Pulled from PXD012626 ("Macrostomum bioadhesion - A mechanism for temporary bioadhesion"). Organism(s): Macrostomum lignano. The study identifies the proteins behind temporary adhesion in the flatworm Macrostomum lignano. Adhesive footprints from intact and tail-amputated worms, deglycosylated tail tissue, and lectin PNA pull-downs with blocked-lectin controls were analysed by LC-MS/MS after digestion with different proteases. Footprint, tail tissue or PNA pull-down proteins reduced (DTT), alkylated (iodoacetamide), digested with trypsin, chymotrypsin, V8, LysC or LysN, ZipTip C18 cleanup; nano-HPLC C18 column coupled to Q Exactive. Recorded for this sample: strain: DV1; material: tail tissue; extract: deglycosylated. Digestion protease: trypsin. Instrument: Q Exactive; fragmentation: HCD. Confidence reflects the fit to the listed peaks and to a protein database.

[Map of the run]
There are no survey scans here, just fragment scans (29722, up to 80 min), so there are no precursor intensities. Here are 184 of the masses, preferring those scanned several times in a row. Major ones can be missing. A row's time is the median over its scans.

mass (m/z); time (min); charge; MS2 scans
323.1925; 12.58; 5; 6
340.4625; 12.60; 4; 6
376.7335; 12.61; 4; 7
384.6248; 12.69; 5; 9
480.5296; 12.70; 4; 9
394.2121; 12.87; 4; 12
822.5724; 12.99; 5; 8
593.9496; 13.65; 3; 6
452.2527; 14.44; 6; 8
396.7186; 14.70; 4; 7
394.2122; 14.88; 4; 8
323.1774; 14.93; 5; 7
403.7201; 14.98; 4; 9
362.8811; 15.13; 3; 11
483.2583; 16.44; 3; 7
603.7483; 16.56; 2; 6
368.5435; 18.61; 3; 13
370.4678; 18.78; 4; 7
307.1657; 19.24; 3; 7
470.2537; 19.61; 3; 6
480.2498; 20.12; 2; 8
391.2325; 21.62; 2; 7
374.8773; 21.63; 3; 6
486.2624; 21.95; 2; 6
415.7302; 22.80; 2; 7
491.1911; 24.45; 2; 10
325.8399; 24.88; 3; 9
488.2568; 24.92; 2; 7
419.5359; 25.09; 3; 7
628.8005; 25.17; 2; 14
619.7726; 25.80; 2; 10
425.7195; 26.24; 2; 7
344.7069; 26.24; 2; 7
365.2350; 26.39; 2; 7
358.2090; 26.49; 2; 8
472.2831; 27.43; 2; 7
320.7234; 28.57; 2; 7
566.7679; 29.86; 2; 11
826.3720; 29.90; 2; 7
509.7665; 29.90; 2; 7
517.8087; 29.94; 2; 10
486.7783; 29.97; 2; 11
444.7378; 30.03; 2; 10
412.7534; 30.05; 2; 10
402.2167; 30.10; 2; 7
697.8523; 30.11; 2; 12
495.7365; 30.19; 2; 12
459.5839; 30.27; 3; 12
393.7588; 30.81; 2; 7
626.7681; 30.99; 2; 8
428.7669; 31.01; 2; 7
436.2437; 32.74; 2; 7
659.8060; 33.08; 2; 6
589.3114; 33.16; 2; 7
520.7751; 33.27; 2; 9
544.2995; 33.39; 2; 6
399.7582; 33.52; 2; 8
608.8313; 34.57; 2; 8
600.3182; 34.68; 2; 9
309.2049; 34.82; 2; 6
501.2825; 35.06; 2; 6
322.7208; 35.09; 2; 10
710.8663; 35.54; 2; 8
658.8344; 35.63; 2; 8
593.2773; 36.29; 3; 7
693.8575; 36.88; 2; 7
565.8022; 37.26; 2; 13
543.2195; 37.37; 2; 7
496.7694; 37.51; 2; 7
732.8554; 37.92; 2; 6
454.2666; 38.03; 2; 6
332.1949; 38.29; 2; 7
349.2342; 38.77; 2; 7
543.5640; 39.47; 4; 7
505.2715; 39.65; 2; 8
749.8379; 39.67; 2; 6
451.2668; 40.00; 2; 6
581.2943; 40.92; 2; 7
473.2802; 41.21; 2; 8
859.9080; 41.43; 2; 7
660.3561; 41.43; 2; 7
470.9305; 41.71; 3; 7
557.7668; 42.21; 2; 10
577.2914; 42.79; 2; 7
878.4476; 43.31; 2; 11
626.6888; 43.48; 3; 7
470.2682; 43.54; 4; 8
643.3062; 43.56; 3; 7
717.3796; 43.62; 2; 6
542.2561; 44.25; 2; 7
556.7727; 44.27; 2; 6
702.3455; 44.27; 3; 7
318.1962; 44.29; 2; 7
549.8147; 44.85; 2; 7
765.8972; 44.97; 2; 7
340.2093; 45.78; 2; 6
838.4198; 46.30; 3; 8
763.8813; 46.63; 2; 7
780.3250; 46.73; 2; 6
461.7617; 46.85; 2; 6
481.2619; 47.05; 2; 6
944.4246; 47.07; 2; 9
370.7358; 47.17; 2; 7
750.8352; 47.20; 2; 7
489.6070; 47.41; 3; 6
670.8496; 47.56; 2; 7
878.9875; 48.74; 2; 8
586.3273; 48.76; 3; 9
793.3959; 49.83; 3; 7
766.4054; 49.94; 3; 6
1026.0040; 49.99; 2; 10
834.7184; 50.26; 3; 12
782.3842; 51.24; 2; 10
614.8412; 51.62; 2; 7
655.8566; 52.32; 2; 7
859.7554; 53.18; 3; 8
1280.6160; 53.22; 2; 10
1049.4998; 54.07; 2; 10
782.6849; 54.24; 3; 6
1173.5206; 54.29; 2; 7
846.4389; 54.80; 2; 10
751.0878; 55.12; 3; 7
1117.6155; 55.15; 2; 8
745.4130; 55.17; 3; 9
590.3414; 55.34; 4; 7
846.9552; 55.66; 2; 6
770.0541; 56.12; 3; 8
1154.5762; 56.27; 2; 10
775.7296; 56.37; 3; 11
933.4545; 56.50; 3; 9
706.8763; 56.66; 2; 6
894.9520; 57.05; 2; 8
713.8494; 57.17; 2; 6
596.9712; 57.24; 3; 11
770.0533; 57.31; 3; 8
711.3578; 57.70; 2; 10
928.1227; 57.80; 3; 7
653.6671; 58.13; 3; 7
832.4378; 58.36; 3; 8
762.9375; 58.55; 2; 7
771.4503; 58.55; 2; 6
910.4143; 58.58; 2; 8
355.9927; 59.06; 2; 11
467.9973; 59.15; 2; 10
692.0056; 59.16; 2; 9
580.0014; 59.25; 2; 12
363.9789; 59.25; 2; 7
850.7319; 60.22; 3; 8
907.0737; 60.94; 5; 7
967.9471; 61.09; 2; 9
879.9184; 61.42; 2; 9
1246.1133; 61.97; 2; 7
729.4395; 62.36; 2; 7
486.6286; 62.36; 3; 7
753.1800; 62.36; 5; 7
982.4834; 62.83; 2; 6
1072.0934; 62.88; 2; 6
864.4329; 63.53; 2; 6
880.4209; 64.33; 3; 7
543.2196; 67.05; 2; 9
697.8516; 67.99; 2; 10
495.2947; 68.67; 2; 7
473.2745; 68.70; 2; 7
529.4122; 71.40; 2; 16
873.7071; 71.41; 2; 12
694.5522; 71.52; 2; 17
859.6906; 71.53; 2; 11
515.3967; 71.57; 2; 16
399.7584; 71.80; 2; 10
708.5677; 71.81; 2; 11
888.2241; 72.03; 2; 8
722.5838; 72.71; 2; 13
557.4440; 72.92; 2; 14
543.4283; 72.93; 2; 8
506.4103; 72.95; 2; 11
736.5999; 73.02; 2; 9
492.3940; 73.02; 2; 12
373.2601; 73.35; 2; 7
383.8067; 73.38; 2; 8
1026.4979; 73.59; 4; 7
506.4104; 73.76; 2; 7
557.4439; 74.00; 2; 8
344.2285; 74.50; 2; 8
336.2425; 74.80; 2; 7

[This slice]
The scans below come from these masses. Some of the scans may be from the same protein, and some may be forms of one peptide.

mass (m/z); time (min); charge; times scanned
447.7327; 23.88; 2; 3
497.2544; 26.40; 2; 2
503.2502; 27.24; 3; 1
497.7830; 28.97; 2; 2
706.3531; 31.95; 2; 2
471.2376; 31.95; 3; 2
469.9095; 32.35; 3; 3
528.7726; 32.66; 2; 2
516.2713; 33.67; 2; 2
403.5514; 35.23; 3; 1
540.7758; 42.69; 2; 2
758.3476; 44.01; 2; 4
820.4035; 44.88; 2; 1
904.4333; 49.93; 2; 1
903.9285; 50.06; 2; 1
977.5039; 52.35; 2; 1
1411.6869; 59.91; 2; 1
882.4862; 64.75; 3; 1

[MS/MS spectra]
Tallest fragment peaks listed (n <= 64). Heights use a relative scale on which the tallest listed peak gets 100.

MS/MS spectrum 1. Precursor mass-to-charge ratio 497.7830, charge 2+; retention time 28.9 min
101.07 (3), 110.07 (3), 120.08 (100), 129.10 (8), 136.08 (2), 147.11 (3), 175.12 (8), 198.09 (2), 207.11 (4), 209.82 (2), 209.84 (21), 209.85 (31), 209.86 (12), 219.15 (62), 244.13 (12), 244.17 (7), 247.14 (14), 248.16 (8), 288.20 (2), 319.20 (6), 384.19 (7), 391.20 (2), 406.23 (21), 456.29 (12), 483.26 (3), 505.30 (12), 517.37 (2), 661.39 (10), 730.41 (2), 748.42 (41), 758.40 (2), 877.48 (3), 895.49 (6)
Peak assignments: 120.08 is F immonium, 129.10 is y1-H2O, 147.11 is y1, 219.15 is a2, 244.13 is internal-SGV, 247.14 is b2, 248.16 is y2, 319.20 is y3, 391.20 is b4, 406.23 is y4, 505.30 is y5, 661.39 is y7, 730.41 is y8-H2O, 748.42 is y8, 877.48 is y9-H2O, 895.49 is y9
Proposed sequence: VFSGVVSATK
Est. probability: 0.99
Other possibilities: -
Protein: Tr-type G domain-containing protein (A0A1I8GCB3)

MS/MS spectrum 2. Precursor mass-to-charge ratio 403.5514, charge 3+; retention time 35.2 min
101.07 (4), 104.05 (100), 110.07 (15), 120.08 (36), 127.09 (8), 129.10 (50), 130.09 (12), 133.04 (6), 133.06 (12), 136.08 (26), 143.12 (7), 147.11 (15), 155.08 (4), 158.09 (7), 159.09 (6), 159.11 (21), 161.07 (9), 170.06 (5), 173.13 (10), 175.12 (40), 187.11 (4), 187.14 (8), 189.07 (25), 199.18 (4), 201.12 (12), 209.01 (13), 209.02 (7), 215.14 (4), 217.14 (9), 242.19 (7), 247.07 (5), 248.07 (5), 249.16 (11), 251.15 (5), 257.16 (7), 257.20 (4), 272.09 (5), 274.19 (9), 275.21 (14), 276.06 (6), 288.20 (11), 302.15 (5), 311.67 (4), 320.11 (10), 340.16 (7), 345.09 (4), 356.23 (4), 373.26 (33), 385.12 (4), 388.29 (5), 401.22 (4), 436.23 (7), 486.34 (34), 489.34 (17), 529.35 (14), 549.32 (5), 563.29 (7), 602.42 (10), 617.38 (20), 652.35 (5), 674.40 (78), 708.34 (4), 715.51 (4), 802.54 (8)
Peak assignments: 104.05 is M immonium, 129.10 is y1-H2O, 130.09 is y1-NH3, 133.04 is C(cam) immonium, 147.11 is y1, 247.07 is b2, 257.20 is y2-H2O, 275.21 is y2, 388.29 is y3, 489.34 is y4, 602.42 is y5, 715.51 is y6, 802.54 is y7
Proposed sequence: MDC[+57.0215]SLLTLKK
Est. probability: 0.99
Other possibilities: -
Protein: Tr-type G domain-containing protein (A0A1I8GCB3)

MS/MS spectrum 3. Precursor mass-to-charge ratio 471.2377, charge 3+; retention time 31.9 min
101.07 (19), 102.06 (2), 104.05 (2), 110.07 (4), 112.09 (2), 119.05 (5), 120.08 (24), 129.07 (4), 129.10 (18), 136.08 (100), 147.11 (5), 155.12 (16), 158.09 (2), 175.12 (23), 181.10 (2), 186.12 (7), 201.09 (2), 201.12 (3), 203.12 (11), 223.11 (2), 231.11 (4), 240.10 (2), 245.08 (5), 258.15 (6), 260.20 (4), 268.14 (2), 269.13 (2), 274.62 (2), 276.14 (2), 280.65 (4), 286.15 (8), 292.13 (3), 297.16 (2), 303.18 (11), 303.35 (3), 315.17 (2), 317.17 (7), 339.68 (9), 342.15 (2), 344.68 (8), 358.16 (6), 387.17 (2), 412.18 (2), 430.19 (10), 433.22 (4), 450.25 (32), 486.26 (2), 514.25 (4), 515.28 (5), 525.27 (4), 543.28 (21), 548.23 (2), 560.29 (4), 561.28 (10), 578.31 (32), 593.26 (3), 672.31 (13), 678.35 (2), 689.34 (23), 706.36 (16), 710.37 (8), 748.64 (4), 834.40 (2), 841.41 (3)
Peak assignments: 101.07 is Q immonium, 102.06 is E immonium, 112.09 is R-NH3 immonium, 120.08 is F immonium, 136.08 is Y immonium, 158.09 is y1-NH3, 175.12 is y1, 186.12 is b2, 245.08 is internal-ED, 258.15 is internal-KE, 276.14 is internal-QF, 286.15 is y2-NH3, 292.13 is internal-YQ, 297.16 is b3-H2O, 303.18 is y2, 315.17 is b3, 358.16 is internal-EDL, 412.18 is b4-H2O, 430.19 is b4, 433.22 is y3-NH3, 450.25 is y3, 486.26 is internal-KEDL, 515.28 is a5, 525.27 is b5-H2O, 543.28 is b5, 560.29 is y4-H2O, 561.28 is y4-NH3, 578.31 is y4, 689.34 is y5-NH3, 706.36 is y5, 834.40 is b7
Proposed sequence: GKEDLYQQFQR
Est. probability: 0.99
Other possibilities: -
Protein: Tr-type G domain-containing protein (A0A1I8GCB3)

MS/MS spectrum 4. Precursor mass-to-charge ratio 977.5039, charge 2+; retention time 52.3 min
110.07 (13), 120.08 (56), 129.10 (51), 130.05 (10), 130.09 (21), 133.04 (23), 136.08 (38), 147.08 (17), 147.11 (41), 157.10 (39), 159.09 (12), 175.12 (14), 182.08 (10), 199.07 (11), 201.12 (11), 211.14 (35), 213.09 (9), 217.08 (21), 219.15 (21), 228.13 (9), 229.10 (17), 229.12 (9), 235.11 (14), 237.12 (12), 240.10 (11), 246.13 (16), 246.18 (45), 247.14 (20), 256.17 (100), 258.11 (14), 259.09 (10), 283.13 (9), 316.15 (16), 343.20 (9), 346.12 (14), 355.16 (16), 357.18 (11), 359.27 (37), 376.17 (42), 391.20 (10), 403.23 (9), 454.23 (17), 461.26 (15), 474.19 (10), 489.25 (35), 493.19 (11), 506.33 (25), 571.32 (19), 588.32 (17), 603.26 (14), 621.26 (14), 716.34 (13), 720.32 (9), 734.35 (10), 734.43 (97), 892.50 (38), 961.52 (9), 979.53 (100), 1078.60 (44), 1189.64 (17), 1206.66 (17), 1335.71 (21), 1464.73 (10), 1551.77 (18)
Peak assignments: 120.08 is F immonium, 129.10 is a2, 130.09 is y1-NH3, 147.11 is y1, 157.10 is b2, 199.07 is internal-SE-H2O, 217.08 is internal-SE, 219.15 is internal-VF-CO, 228.13 is internal-QV, 229.10 is internal-PM, 235.11 is internal-FS, 240.10 is internal-EQ-H2O, 246.18 is y2, 247.14 is internal-VF, 256.17 is b3, 258.11 is internal-EQ, 259.09 is internal-EE, 357.18 is internal-EQV, 359.27 is y3, 376.17 is internal-PMF, 403.23 is b4, 474.19 is internal-SEEQ, 489.25 is internal-PMFI, 493.19 is internal-FSEE, 506.33 is y4, 588.32 is internal-PMFIV, 734.43 is y6, 892.50 is y8, 961.52 is y9-H2O, 979.53 is y9, 1078.60 is y10, 1189.64 is y11-NH3, 1206.66 is y11, 1335.71 is y12, 1464.73 is y13, 1551.77 is y14
Proposed sequence: GVVFSEEQVSGTPMFIVK
Est. probability: 0.99
Other possibilities: -
Protein: a variant or close relative of Tr-type G domain-containing protein (A0A1I8GCB3)

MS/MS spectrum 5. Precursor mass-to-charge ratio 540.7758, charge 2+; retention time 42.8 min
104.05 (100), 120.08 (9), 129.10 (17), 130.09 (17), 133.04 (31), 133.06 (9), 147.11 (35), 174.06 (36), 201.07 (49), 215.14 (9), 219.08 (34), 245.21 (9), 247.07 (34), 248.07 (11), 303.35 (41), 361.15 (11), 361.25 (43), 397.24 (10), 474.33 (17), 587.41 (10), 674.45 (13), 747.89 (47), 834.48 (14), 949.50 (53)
Relative to scan 2, the neutral mass is about 128.10 Da lighter. Recurring here: scan 2's b2 and y1. Moved by the same mass: that scan's y4 to 361.25 (y3 here), y5 to 474.33 (y4 here), y6 to 587.41 (y5 here), y7 to 674.45 (y6 here).
Peak assignments: 104.05 is M immonium, 129.10 is y1-H2O, 130.09 is y1-NH3, 133.04 is C(cam) immonium, 147.11 is y1, 215.14 is internal-LT, 219.08 is a2, 247.07 is b2, 248.07 is internal-C[+57.0215]S, 361.15 is internal-C[+57.0215]SL, 361.25 is y3, 474.33 is y4, 587.41 is y5, 674.45 is y6, 834.48 is y7, 949.50 is y8
Proposed sequence: MDC[+57.0215]SLLTLK
Est. probability: 0.99
Other possibilities: -
Protein: Tr-type G domain-containing protein (A0A1I8GCB3)

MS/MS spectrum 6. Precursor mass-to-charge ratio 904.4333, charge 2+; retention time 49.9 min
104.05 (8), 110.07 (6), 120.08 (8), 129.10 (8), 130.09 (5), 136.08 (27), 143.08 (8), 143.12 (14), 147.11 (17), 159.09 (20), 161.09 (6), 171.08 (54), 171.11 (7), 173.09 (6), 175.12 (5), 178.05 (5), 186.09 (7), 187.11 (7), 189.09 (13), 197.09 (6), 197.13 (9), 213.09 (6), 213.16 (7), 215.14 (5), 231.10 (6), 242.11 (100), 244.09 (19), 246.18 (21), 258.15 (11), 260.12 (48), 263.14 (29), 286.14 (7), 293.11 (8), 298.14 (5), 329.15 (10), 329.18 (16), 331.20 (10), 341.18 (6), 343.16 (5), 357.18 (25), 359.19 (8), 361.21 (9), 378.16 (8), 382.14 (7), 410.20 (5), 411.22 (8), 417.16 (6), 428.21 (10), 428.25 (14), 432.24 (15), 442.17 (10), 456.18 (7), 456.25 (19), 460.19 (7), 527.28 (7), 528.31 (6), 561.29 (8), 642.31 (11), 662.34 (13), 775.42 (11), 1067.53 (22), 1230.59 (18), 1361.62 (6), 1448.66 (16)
Peak assignments: 104.05 is M immonium, 129.10 is y1-H2O, 130.09 is y1-NH3, 136.08 is Y immonium, 143.12 is internal-AV-CO, 147.11 is y1, 161.09 is a2, 171.08 is b2-H2O, 171.11 is internal-AV, 173.09 is internal-TA, 187.11 is internal-VS, 189.09 is b2, 197.13 is internal-LT-H2O, 213.09 is internal-TE-H2O, 215.14 is internal-LT, 231.10 is internal-TE, 242.11 is b3-H2O, 246.18 is y2, 258.15 is internal-AVS, 260.12 is b3, 286.14 is internal-ADV, 293.11 is internal-YE, 331.20 is a4, 341.18 is b4-H2O, 359.19 is b4, 361.21 is y3, 382.14 is internal-SMY, 417.16 is internal-TEAD, 428.21 is b5-H2O, 432.24 is y4, 456.18 is internal-YYE, 561.29 is y5, 662.34 is y6, 775.42 is y7, 1067.53 is y9, 1230.59 is y10, 1361.62 is y11, 1448.66 is y12
Proposed sequence: STAVSMYYELTEADVK selected as M+1
Est. probability: 0.99
Other possibilities: -
Protein: Tr-type G domain-containing protein (A0A1I8GCB3)

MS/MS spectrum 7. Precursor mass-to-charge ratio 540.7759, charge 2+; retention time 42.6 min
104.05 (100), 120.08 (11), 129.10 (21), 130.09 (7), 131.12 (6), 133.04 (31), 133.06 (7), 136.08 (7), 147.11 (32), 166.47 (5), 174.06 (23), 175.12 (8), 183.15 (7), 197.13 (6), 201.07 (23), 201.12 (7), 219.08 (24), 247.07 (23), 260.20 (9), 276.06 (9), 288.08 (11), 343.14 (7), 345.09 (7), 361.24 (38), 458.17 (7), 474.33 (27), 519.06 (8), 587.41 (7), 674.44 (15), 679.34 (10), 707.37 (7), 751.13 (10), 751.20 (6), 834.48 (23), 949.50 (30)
The same precursor as scan 5 and at about the same time. The peaks in common include scan 5's b2, y1, y3, y4, y5, y6, y7 and y8.
Peak assignments: 104.05 is M immonium, 129.10 is y1-H2O, 130.09 is y1-NH3, 133.04 is C(cam) immonium, 147.11 is y1, 201.12 is internal-SL, 219.08 is a2, 247.07 is b2, 260.20 is y2, 276.06 is internal-DC[+57.0215], 361.24 is y3, 474.33 is y4, 587.41 is y5, 674.44 is y6, 834.48 is y7, 949.50 is y8
Proposed sequence: MDC[+57.0215]SLLTLK
Est. probability: 0.99
Other possibilities: -
Protein: Tr-type G domain-containing protein (A0A1I8GCB3)

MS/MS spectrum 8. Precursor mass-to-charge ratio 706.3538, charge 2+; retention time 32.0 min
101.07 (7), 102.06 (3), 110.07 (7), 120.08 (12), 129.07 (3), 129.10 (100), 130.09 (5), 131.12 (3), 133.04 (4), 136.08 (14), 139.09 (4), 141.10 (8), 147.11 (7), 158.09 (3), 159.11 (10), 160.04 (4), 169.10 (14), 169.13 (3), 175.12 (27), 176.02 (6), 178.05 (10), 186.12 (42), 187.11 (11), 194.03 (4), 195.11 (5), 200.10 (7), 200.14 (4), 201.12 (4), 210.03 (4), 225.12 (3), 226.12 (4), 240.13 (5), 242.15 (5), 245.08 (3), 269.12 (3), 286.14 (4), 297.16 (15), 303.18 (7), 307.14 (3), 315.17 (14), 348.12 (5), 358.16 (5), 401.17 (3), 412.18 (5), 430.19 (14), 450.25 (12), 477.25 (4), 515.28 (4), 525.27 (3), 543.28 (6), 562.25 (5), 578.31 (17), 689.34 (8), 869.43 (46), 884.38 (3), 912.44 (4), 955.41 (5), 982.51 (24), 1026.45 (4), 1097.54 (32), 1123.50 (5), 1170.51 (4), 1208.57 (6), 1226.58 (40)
Same neutral mass as scan 3, in a different charge state and at about the same time. The peaks in common include that scan's b2, b3, b4, b5, y1, y2, y3 and y4.
Peak assignments: 101.07 is Q immonium, 102.06 is E immonium, 120.08 is F immonium, 136.08 is Y immonium, 158.09 is y1-NH3, 169.10 is b2-NH3, 175.12 is y1, 186.12 is b2, 245.08 is internal-ED, 297.16 is b3-H2O, 303.18 is y2, 315.17 is b3, 358.16 is internal-EDL, 412.18 is b4-H2O, 430.19 is b4, 450.25 is y3, 515.28 is a5, 525.27 is b5-H2O, 543.28 is b5, 578.31 is y4, 689.34 is y5-NH3, 869.43 is y6, 982.51 is y7, 1097.54 is y8, 1208.57 is y9-H2O, 1226.58 is y9
Proposed sequence: GKEDLYQQFQR
Est. probability: 0.99
Other possibilities: -
Protein: Tr-type G domain-containing protein (A0A1I8GCB3)

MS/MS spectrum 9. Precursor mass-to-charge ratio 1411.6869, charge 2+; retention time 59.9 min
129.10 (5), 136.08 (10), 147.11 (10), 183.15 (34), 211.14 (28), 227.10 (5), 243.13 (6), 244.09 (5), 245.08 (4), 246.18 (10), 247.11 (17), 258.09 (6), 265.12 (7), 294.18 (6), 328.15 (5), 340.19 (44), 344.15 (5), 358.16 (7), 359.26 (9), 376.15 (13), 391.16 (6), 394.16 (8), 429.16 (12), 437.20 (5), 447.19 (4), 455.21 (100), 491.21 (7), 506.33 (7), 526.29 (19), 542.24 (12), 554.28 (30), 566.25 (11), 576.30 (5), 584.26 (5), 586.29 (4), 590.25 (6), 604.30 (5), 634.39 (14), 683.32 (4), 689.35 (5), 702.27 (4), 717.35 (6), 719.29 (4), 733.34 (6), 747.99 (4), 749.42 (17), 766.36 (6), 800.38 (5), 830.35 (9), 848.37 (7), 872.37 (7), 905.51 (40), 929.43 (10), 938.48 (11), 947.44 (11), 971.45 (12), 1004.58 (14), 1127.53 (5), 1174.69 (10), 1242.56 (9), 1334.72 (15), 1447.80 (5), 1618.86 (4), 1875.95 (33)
Peak assignments: 129.10 is y1-H2O, 136.08 is Y immonium, 147.11 is y1, 183.15 is internal-PI-CO, 211.14 is internal-PI, 227.10 is internal-EP, 243.13 is internal-IE, 244.09 is internal-DQ, 245.08 is internal-ED, 246.18 is y2, 247.11 is b2-H2O, 258.09 is internal-PC[+57.0215], 265.12 is b2, 328.15 is internal-TEP, 340.19 is internal-EPI, 344.15 is internal-EDV, 358.16 is internal-IED, 359.26 is y3, 376.15 is b3-H2O, 391.16 is internal-DQF, 394.16 is b3, 429.16 is internal-PC[+57.0215]GN, 455.21 is internal-PIED, 491.21 is b4, 506.33 is y4, 542.24 is internal-PC[+57.0215]GNI, 554.28 is internal-PIEDV, 576.30 is a5, 586.29 is b5-H2O, 604.30 is b5, 634.39 is y5, 702.27 is internal-PC[+57.0215]GNIC[+57.0215], 733.34 is b6, 749.42 is y6, 830.35 is b7-H2O, 848.37 is b7, 905.51 is y8, 929.43 is b8-H2O, 938.48 is y17++, 947.44 is b8, 1004.58 is y9, 1174.69 is y11, 1334.72 is y12, 1447.80 is y13, 1618.86 is y15, 1875.95 is y17
Proposed sequence: YTEPIEDVPC[+57.0215]GNIC[+57.0215]GLVGVDQFLVK
Est. probability: 0.99
Other possibilities: -
Protein: Tr-type G domain-containing protein (A0A1I8GCB3)

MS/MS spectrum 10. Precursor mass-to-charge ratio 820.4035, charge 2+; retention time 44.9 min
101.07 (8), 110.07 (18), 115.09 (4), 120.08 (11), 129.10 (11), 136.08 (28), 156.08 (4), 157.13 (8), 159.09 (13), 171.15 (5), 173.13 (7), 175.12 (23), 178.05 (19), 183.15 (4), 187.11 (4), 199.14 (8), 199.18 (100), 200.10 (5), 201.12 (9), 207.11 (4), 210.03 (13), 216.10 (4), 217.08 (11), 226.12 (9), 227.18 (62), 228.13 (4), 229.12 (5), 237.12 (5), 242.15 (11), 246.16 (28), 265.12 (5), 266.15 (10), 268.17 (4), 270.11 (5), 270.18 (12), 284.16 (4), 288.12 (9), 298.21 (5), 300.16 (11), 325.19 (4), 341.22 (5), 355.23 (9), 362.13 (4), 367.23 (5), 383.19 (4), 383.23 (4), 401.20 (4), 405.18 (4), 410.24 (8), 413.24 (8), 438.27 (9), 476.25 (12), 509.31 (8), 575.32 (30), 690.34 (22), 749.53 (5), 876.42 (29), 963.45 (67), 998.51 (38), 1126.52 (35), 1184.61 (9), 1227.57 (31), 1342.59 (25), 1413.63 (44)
Peak assignments: 136.08 is Y immonium, 159.09 is W immonium, 173.13 is internal-VT-CO, 175.12 is y1, 199.18 is a2, 201.12 is internal-VT, 217.08 is internal-DT, 227.18 is b2, 237.12 is internal-TY-CO, 246.16 is y2, 265.12 is internal-TY, 270.11 is internal-ADT-H2O, 288.12 is internal-ADT, 298.21 is b3, 300.16 is internal-LAD, 401.20 is internal-LADT, 413.24 is b4, 476.25 is y4, 575.32 is y5, 690.34 is y6, 876.42 is y7, 963.45 is y8, 1126.52 is y9, 1227.57 is y10, 1342.59 is y11, 1413.63 is y12
Proposed sequence: ILADTYSWDVTEAR
Est. probability: 0.99
Other possibilities: -
Protein: a variant or close relative of Tr-type G domain-containing protein (A0A1I8GCB3)

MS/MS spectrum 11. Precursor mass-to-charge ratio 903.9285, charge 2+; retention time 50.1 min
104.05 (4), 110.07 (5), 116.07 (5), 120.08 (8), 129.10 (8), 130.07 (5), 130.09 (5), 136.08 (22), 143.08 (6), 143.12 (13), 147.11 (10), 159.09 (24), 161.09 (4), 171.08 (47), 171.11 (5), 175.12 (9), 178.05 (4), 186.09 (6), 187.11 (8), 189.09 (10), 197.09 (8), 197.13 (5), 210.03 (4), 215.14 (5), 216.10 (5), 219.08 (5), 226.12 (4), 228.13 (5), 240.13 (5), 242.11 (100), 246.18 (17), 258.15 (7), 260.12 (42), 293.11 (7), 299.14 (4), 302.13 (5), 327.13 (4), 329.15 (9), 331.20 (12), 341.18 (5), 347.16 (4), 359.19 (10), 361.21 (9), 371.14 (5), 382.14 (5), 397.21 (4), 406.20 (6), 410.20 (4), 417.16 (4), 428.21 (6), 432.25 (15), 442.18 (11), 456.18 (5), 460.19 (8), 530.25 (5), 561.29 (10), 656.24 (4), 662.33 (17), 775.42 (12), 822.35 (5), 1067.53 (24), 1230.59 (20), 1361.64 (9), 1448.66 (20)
Peak assignments: 104.05 is M immonium, 129.10 is y1-H2O, 130.09 is y1-NH3, 136.08 is Y immonium, 143.12 is internal-AV-CO, 147.11 is y1, 161.09 is a2, 171.08 is b2-H2O, 171.11 is internal-AV, 187.11 is internal-VS, 189.09 is b2, 197.13 is internal-LT-H2O, 215.14 is internal-LT, 219.08 is internal-SM, 240.13 is internal-AVS-H2O, 242.11 is b3-H2O, 246.18 is y2, 258.15 is internal-AVS, 260.12 is b3, 293.11 is internal-YE, 299.14 is internal-YY-CO, 302.13 is internal-TEA, 327.13 is internal-YY, 331.20 is a4, 341.18 is b4-H2O, 359.19 is b4, 361.21 is y3, 382.14 is internal-SMY, 406.20 is internal-YEL, 417.16 is internal-TEAD, 428.21 is b5-H2O, 432.25 is y4, 456.18 is internal-YYE, 561.29 is y5, 662.33 is y6, 775.42 is y7, 1067.53 is y9, 1230.59 is y10, 1361.64 is y11, 1448.66 is y12
Proposed sequence: STAVSMYYELTEADVK
Est. probability: 0.99
Other possibilities: -
Protein: Tr-type G domain-containing protein (A0A1I8GCB3)

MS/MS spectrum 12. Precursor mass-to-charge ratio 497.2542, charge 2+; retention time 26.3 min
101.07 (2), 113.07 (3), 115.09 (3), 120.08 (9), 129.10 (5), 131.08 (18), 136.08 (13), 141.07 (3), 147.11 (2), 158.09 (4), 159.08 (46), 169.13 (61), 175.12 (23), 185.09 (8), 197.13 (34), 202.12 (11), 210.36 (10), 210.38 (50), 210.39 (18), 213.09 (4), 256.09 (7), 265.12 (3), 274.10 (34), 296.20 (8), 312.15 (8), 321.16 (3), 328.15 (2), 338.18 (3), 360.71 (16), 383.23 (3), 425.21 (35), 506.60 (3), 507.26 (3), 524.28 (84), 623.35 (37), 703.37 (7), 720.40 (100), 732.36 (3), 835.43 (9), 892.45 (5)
Peak assignments: 131.08 is a2, 136.08 is Y immonium, 141.07 is b2-H2O, 158.09 is y1-NH3, 159.08 is b2, 169.13 is internal-PV-CO, 175.12 is y1, 185.09 is internal-DP-CO, 197.13 is internal-PV, 213.09 is internal-DP, 256.09 is b3-H2O, 274.10 is b3, 296.20 is internal-PVV, 312.15 is internal-DPV, 321.16 is y2-NH3, 338.18 is y2, 360.71 is y6++, 383.23 is internal-PVVS, 425.21 is y3, 507.26 is y4-NH3, 524.28 is y4, 623.35 is y5, 703.37 is y6-NH3, 720.40 is y6, 835.43 is y7, 892.45 is y8
Proposed sequence: TGDPVVSYR
Est. probability: 0.99
Other possibilities: -
Protein: Tr-type G domain-containing protein (A0A1I8GCB3)

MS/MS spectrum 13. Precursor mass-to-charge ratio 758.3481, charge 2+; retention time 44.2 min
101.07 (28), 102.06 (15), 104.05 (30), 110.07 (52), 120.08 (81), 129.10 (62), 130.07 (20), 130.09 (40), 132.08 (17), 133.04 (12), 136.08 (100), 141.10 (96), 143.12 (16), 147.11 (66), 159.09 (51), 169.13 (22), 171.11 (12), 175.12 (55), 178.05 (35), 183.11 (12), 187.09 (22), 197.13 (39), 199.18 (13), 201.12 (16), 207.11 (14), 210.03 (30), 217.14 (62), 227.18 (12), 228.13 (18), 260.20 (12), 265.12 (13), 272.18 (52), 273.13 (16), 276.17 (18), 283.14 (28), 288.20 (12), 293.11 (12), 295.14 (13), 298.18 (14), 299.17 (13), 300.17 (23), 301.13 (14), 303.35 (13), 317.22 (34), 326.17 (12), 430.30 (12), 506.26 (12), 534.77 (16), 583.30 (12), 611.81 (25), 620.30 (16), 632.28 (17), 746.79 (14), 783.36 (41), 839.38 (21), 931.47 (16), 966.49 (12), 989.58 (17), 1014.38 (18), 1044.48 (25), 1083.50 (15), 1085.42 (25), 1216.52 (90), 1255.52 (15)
Peak assignments: 102.06 is E immonium, 120.08 is F immonium, 136.08 is Y immonium, 159.09 is W immonium, 175.12 is y1, 272.18 is a2, 276.17 is y2, 300.17 is b2, 506.26 is y4, 620.30 is y5, 783.36 is y6, 1044.48 is y8, 1216.52 is y10
Proposed sequence: LWGDNFYNTETR
Est. probability: 0.99
Other possibilities: -
Protein: Tr-type G domain-containing protein (A0A1I8GCB3)

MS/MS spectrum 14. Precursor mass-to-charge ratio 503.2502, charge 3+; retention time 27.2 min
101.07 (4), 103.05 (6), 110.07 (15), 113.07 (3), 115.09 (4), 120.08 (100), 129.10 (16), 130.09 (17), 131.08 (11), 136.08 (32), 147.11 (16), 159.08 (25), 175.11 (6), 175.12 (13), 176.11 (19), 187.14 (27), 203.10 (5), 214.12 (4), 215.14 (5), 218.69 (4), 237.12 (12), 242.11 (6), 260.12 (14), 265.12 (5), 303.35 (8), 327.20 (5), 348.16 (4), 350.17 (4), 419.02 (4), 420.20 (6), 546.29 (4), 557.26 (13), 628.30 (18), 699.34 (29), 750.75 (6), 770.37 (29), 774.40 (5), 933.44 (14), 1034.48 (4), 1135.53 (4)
Peak assignments: 110.07 is H immonium, 131.08 is a2, 136.08 is Y immonium, 159.08 is b2, 175.11 is internal-TT-CO, 175.12 is y1, 187.14 is internal-TI-CO, 203.10 is internal-TT, 214.12 is internal-AAA, 215.14 is internal-TI, 237.12 is internal-TY-CO, 242.11 is b3-H2O, 260.12 is b3, 265.12 is internal-TY, 350.17 is y6++, 420.20 is y3, 557.26 is y4, 628.30 is y5, 699.34 is y6, 770.37 is y7, 933.44 is y8, 1034.48 is y9, 1135.53 is y10
Proposed sequence: TGTITTYAAAHNMR
Est. probability: 0.99
Other possibilities: -
Protein: Tr-type G domain-containing protein (A0A1I8GCB3)

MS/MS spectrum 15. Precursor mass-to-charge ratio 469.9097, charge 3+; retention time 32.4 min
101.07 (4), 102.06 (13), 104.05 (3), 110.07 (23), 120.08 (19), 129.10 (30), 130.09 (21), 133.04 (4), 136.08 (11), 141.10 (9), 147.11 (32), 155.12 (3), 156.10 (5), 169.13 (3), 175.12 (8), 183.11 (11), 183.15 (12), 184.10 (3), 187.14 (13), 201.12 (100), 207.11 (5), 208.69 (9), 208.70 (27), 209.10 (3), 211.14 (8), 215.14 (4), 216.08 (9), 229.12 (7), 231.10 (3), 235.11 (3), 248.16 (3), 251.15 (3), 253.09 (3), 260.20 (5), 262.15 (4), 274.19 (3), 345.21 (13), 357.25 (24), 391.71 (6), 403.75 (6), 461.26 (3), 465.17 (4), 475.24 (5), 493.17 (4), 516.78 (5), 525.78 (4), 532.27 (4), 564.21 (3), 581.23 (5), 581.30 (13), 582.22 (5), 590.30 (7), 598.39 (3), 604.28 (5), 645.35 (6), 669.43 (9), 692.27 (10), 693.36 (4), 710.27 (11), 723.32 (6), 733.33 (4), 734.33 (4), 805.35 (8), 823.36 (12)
Peak assignments: 101.07 is Q immonium, 102.06 is E immonium, 110.07 is H immonium, 129.10 is y1-H2O, 130.09 is y1-NH3, 147.11 is y1, 183.15 is internal-IP-CO, 201.12 is a2, 209.10 is internal-HA, 211.14 is internal-IP, 229.12 is b2, 253.09 is internal-DH, 260.20 is y2, 357.25 is y3, 403.75 is y7++, 461.26 is y8++, 516.78 is y9-H2O++, 525.78 is y9++, 581.30 is y10-H2O++, 590.30 is y10++, 598.39 is y5, 669.43 is y6
Proposed sequence: DLEEDHAQIPIK
Est. probability: 0.99
Other possibilities: -
Protein: Tr-type G domain-containing protein (A0A1I8GCB3)

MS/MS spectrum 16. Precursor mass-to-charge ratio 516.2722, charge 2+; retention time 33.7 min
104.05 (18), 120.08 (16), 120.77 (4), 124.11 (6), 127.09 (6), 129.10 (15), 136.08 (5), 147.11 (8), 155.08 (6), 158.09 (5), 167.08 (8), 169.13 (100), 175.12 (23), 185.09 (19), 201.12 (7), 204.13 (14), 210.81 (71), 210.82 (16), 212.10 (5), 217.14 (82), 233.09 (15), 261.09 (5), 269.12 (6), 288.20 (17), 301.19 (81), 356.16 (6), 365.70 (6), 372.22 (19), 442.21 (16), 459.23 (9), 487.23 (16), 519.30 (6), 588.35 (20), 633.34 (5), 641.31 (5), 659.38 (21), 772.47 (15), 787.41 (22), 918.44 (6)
Peak assignments: 104.05 is M immonium, 120.08 is F immonium, 129.10 is y1-H2O, 147.11 is y1, 204.13 is y2, 217.14 is a2, 269.12 is internal-GPN, 301.19 is y3, 365.70 is y7++, 372.22 is y4, 519.30 is y5, 633.34 is y6, 787.41 is y8, 918.44 is y9
Proposed sequence: IMGPNFAPGK
Est. probability: 0.99
Other possibilities: -
Protein: Tr-type G domain-containing protein (A0A1I8GCB3)

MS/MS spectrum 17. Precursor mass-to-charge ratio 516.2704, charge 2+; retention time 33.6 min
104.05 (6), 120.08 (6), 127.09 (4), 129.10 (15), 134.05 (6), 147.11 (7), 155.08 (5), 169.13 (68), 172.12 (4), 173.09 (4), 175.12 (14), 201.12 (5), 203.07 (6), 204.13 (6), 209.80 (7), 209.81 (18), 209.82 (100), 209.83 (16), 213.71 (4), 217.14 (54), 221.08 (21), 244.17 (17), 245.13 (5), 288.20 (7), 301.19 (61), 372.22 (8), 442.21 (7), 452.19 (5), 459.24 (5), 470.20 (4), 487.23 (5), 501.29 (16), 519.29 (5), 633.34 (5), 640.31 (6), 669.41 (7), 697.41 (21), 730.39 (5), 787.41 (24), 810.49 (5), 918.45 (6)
The same precursor as scan 16 and at about the same time. Shared peaks include that scan's y1, y2, y3, y4, y5, y6, y8 and y9.
Peak assignments: 104.05 is M immonium, 120.08 is F immonium, 129.10 is y1-H2O, 147.11 is y1, 204.13 is y2, 217.14 is a2, 245.13 is b2, 301.19 is y3, 372.22 is y4, 519.29 is y5, 633.34 is y6, 730.39 is y7, 787.41 is y8, 918.45 is y9
Proposed sequence: IMGPNFAPGK
Est. probability: 0.99
Other possibilities: -
Protein: Tr-type G domain-containing protein (A0A1I8GCB3)

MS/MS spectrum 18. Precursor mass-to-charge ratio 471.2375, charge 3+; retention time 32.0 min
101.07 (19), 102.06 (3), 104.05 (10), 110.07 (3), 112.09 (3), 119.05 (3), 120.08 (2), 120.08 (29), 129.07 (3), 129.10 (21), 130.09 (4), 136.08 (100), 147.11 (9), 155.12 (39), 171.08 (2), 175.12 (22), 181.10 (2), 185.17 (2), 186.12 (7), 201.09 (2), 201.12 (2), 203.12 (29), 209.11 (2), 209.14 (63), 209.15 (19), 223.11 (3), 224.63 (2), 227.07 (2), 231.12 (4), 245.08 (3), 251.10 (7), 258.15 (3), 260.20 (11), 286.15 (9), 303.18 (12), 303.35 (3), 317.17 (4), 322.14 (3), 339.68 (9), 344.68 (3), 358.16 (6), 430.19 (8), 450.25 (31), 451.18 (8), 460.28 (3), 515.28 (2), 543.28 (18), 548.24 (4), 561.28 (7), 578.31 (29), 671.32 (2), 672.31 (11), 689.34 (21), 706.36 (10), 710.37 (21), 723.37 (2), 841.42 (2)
Same precursor as scan 3 and at about the same time. The peaks in common include that scan's b2, b4, b5, y1, y2, y3, y4 and y5.
Peak assignments: 101.07 is Q immonium, 102.06 is E immonium, 112.09 is R-NH3 immonium, 120.08 is F immonium, 136.08 is Y immonium, 175.12 is y1, 186.12 is b2, 227.07 is internal-ED-H2O, 245.08 is internal-ED, 258.15 is internal-KE, 286.15 is y2-NH3, 303.18 is y2, 358.16 is internal-EDL, 430.19 is b4, 450.25 is y3, 515.28 is a5, 543.28 is b5, 561.28 is y4-NH3, 578.31 is y4, 689.34 is y5-NH3, 706.36 is y5
Proposed sequence: GKEDLYQQFQR
Est. probability: 0.99
Other possibilities: -
Protein: Tr-type G domain-containing protein (A0A1I8GCB3)

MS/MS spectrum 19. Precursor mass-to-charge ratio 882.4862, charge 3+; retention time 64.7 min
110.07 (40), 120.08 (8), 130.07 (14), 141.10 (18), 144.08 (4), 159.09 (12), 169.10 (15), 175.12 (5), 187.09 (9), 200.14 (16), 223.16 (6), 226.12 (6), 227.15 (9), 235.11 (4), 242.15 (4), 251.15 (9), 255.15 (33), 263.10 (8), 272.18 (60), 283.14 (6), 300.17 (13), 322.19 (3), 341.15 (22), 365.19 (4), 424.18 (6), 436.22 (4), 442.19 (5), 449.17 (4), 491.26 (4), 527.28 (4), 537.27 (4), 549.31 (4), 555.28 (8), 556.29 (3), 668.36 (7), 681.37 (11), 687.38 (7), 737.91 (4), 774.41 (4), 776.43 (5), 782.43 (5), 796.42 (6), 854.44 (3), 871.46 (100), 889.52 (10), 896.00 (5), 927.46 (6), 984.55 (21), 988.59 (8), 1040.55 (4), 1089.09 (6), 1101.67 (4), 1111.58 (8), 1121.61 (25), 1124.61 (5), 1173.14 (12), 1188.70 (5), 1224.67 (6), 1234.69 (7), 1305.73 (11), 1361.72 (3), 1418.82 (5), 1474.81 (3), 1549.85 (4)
Peak assignments: 110.07 is H immonium, 141.10 is internal-PA-CO, 159.09 is W immonium, 169.10 is internal-PA, 175.12 is y1, 223.16 is internal-IH-CO, 226.12 is internal-PAG, 242.15 is internal-LQ, 251.15 is internal-IH, 272.18 is a2, 300.17 is b2, 322.19 is internal-AIH, 341.15 is internal-PAGD, 442.19 is internal-PAGDT, 491.26 is y4, 555.28 is internal-PAGDTL, 687.38 is y6, 774.41 is y7, 782.43 is y22+++, 854.44 is b8, 871.46 is y8, 896.00 is y16++, 984.55 is y9, 1089.09 is y20++, 1121.61 is y10, 1124.61 is y21++, 1173.14 is y22++, 1234.69 is y11, 1305.73 is y12, 1418.82 is y13, 1549.85 is y14
Proposed sequence: WLPAGDTLLQMIAIHLPSPVTSQR selected as M+1
Est. probability: 0.99
Other possibilities: -
Protein: Tr-type G domain-containing protein (A0A1I8GCB3)

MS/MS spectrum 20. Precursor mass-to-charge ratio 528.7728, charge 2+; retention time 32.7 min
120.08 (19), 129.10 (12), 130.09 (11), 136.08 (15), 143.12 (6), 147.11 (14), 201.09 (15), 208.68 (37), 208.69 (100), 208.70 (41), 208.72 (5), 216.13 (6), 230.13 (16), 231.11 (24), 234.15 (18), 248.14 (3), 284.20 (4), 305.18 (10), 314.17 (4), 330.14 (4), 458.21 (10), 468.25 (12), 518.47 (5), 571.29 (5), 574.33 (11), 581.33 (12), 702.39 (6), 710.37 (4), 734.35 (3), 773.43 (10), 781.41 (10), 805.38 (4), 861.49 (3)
Peak assignments: 120.08 is F immonium, 129.10 is y1-H2O, 130.09 is y1-NH3, 136.08 is Y immonium, 147.11 is y1, 216.13 is y2-H2O, 234.15 is y2, 248.14 is a2, 305.18 is y3, 314.17 is internal-AEI, 330.14 is b3-NH3, 458.21 is b4-H2O, 468.25 is y4, 571.29 is b5-H2O, 581.33 is y5, 710.37 is y6, 734.35 is b6-H2O, 781.41 is y7, 805.38 is b7-H2O
Proposed sequence: QFAEIYASK
Est. probability: 0.99
Other possibilities: -
Protein: Tr-type G domain-containing protein (A0A1I8GCB3)
Likely interfering peptide: GLLAQSGAIAR [z=2] - 284.20 is b3, 574.33 is y6, 702.39 is y7, 773.43 is y8

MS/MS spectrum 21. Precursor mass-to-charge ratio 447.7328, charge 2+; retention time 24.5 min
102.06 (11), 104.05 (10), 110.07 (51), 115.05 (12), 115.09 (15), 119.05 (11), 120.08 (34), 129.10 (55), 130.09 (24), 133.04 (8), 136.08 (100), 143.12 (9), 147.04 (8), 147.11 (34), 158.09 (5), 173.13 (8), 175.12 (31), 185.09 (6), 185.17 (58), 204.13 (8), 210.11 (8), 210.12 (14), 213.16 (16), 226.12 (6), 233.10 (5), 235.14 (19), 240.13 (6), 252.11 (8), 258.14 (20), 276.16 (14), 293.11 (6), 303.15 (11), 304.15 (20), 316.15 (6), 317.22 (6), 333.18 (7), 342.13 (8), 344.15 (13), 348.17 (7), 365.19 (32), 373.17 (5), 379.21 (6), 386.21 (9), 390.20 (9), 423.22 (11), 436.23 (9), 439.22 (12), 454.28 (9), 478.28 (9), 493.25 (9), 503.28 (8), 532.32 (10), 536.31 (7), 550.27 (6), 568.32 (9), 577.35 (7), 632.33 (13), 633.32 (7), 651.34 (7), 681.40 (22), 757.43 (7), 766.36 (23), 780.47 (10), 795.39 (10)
Peak assignments: 102.06 is E immonium, 120.08 is F immonium, 129.10 is y1-H2O, 130.09 is y1-NH3, 147.11 is y1, 226.12 is b2-H2O, 258.14 is y2-H2O, 276.16 is y2, 342.13 is b3-NH3, 344.15 is internal-DDL, 423.22 is y3, 439.22 is parent-NH3++, 536.31 is y4, 633.32 is y5-H2O, 651.34 is y5, 766.36 is y6
Proposed sequence: KDDLFEK
Est. probability: 0.99
Other possibilities: -
Protein: Tr-type G domain-containing protein (A0A1I8GCB3)
Likely interfering peptide: VYLEGEGK [z=2] - 204.13 is y2, 333.18 is y3, 390.20 is y4, 632.33 is y6, 795.39 is y7

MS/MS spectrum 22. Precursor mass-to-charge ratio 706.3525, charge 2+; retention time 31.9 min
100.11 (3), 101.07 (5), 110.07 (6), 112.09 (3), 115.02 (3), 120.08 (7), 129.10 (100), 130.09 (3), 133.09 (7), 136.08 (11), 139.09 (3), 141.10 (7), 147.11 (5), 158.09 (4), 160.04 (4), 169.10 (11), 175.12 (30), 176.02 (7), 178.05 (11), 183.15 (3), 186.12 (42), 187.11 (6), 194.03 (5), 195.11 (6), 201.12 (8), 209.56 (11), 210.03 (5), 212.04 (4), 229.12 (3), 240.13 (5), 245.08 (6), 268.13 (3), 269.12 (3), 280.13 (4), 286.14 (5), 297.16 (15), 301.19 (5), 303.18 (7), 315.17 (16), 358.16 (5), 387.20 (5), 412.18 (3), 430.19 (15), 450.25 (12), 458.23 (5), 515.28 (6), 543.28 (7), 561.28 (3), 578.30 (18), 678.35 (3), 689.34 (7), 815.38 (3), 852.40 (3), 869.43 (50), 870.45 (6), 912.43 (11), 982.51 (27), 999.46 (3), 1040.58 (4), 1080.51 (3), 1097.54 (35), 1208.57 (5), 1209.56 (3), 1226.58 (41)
The same neutral mass as scan 18, at another charge and at about the same time. Shared peaks include that scan's b2, b4, b5, y1, y2, y3 and y4.
Peak assignments: 101.07 is Q immonium, 112.09 is R-NH3 immonium, 120.08 is F immonium, 136.08 is Y immonium, 158.09 is y1-NH3, 169.10 is b2-NH3, 175.12 is y1, 186.12 is b2, 201.12 is internal-DL-CO, 229.12 is internal-DL, 245.08 is internal-ED, 297.16 is b3-H2O, 303.18 is y2, 315.17 is b3, 358.16 is internal-EDL, 412.18 is b4-H2O, 430.19 is b4, 450.25 is y3, 515.28 is a5, 543.28 is b5, 561.28 is y4-NH3, 578.30 is y4, 689.34 is y5-NH3, 852.40 is y6-NH3, 869.43 is y6, 982.51 is y7, 1080.51 is y8-NH3, 1097.54 is y8, 1208.57 is y9-H2O, 1209.56 is y9-NH3, 1226.58 is y9
Proposed sequence: GKEDLYQQFQR
Est. probability: 0.99
Other possibilities: -
Protein: Tr-type G domain-containing protein (A0A1I8GCB3)

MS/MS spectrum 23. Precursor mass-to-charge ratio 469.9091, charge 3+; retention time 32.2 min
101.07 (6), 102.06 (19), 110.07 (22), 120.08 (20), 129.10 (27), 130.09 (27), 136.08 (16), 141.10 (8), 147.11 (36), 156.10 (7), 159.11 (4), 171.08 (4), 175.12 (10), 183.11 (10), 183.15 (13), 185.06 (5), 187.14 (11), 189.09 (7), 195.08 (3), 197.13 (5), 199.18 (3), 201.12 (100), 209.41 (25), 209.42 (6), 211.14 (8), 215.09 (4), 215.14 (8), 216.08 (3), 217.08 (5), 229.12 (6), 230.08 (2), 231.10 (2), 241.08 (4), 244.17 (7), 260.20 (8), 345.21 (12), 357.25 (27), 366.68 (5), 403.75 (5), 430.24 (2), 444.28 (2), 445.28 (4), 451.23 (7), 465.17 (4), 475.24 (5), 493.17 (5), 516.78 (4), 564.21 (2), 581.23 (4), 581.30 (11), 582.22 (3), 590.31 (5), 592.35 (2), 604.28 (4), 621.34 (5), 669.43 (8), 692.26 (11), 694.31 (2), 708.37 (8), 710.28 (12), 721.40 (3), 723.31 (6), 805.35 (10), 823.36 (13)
The same precursor as scan 15 and at about the same time. Shared peaks include scan 15's b2, y1, y2, y3, y6, y7++ and y10++.
Peak assignments: 101.07 is Q immonium, 102.06 is E immonium, 110.07 is H immonium, 129.10 is y1-H2O, 130.09 is y1-NH3, 147.11 is y1, 183.15 is internal-IP-CO, 201.12 is a2, 211.14 is internal-IP, 229.12 is b2, 260.20 is y2, 357.25 is y3, 403.75 is y7++, 516.78 is y9-H2O++, 581.30 is y10-H2O++, 590.31 is y10++, 669.43 is y6
Proposed sequence: DLEEDHAQIPIK
Est. probability: 0.99
Other possibilities: -
Protein: Tr-type G domain-containing protein (A0A1I8GCB3)

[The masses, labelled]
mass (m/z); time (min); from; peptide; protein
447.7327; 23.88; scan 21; KDDLFEK; Tr-type G domain-containing protein (A0A1I8GCB3)
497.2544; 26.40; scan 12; TGDPVVSYR; Tr-type G domain-containing protein (A0A1I8GCB3)
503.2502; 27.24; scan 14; TGTITTYAAAHNMR; Tr-type G domain-containing protein (A0A1I8GCB3)
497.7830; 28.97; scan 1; VFSGVVSATK; Tr-type G domain-containing protein (A0A1I8GCB3)
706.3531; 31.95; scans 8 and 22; GKEDLYQQFQR; Tr-type G domain-containing protein (A0A1I8GCB3)
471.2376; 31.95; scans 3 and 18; GKEDLYQQFQR; Tr-type G domain-containing protein (A0A1I8GCB3)
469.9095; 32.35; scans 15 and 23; DLEEDHAQIPIK; Tr-type G domain-containing protein (A0A1I8GCB3)
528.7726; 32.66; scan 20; QFAEIYASK; Tr-type G domain-containing protein (A0A1I8GCB3)
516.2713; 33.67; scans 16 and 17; IMGPNFAPGK; Tr-type G domain-containing protein (A0A1I8GCB3)
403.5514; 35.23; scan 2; MDC[+57.0215]SLLTLKK; Tr-type G domain-containing protein (A0A1I8GCB3)
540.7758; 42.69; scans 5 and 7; MDC[+57.0215]SLLTLK; Tr-type G domain-containing protein (A0A1I8GCB3)
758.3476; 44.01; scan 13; LWGDNFYNTETR; Tr-type G domain-containing protein (A0A1I8GCB3)
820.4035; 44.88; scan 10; ILADTYSWDVTEAR; a variant or close relative of Tr-type G domain-containing protein (A0A1I8GCB3)
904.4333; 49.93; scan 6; STAVSMYYELTEADVK selected as M+1; Tr-type G domain-containing protein (A0A1I8GCB3)
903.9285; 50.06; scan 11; STAVSMYYELTEADVK; Tr-type G domain-containing protein (A0A1I8GCB3)
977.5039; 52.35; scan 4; GVVFSEEQVSGTPMFIVK; a variant or close relative of Tr-type G domain-containing protein (A0A1I8GCB3)
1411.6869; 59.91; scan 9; YTEPIEDVPC[+57.0215]GNIC[+57.0215]GLVGVDQFLVK; Tr-type G domain-containing protein (A0A1I8GCB3)
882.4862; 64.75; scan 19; WLPAGDTLLQMIAIHLPSPVTSQR selected as M+1; Tr-type G domain-containing protein (A0A1I8GCB3)

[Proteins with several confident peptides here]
- Scans 1, 2, 3, 4, 5, 6, 7, 8, 9, 10, 11, 12, 13, 14, 15, 16, 17, 18, 19, 20, 21, 22 and 23: 16 peptides of Tr-type G domain-containing protein (A0A1I8GCB3) or of its close relatives.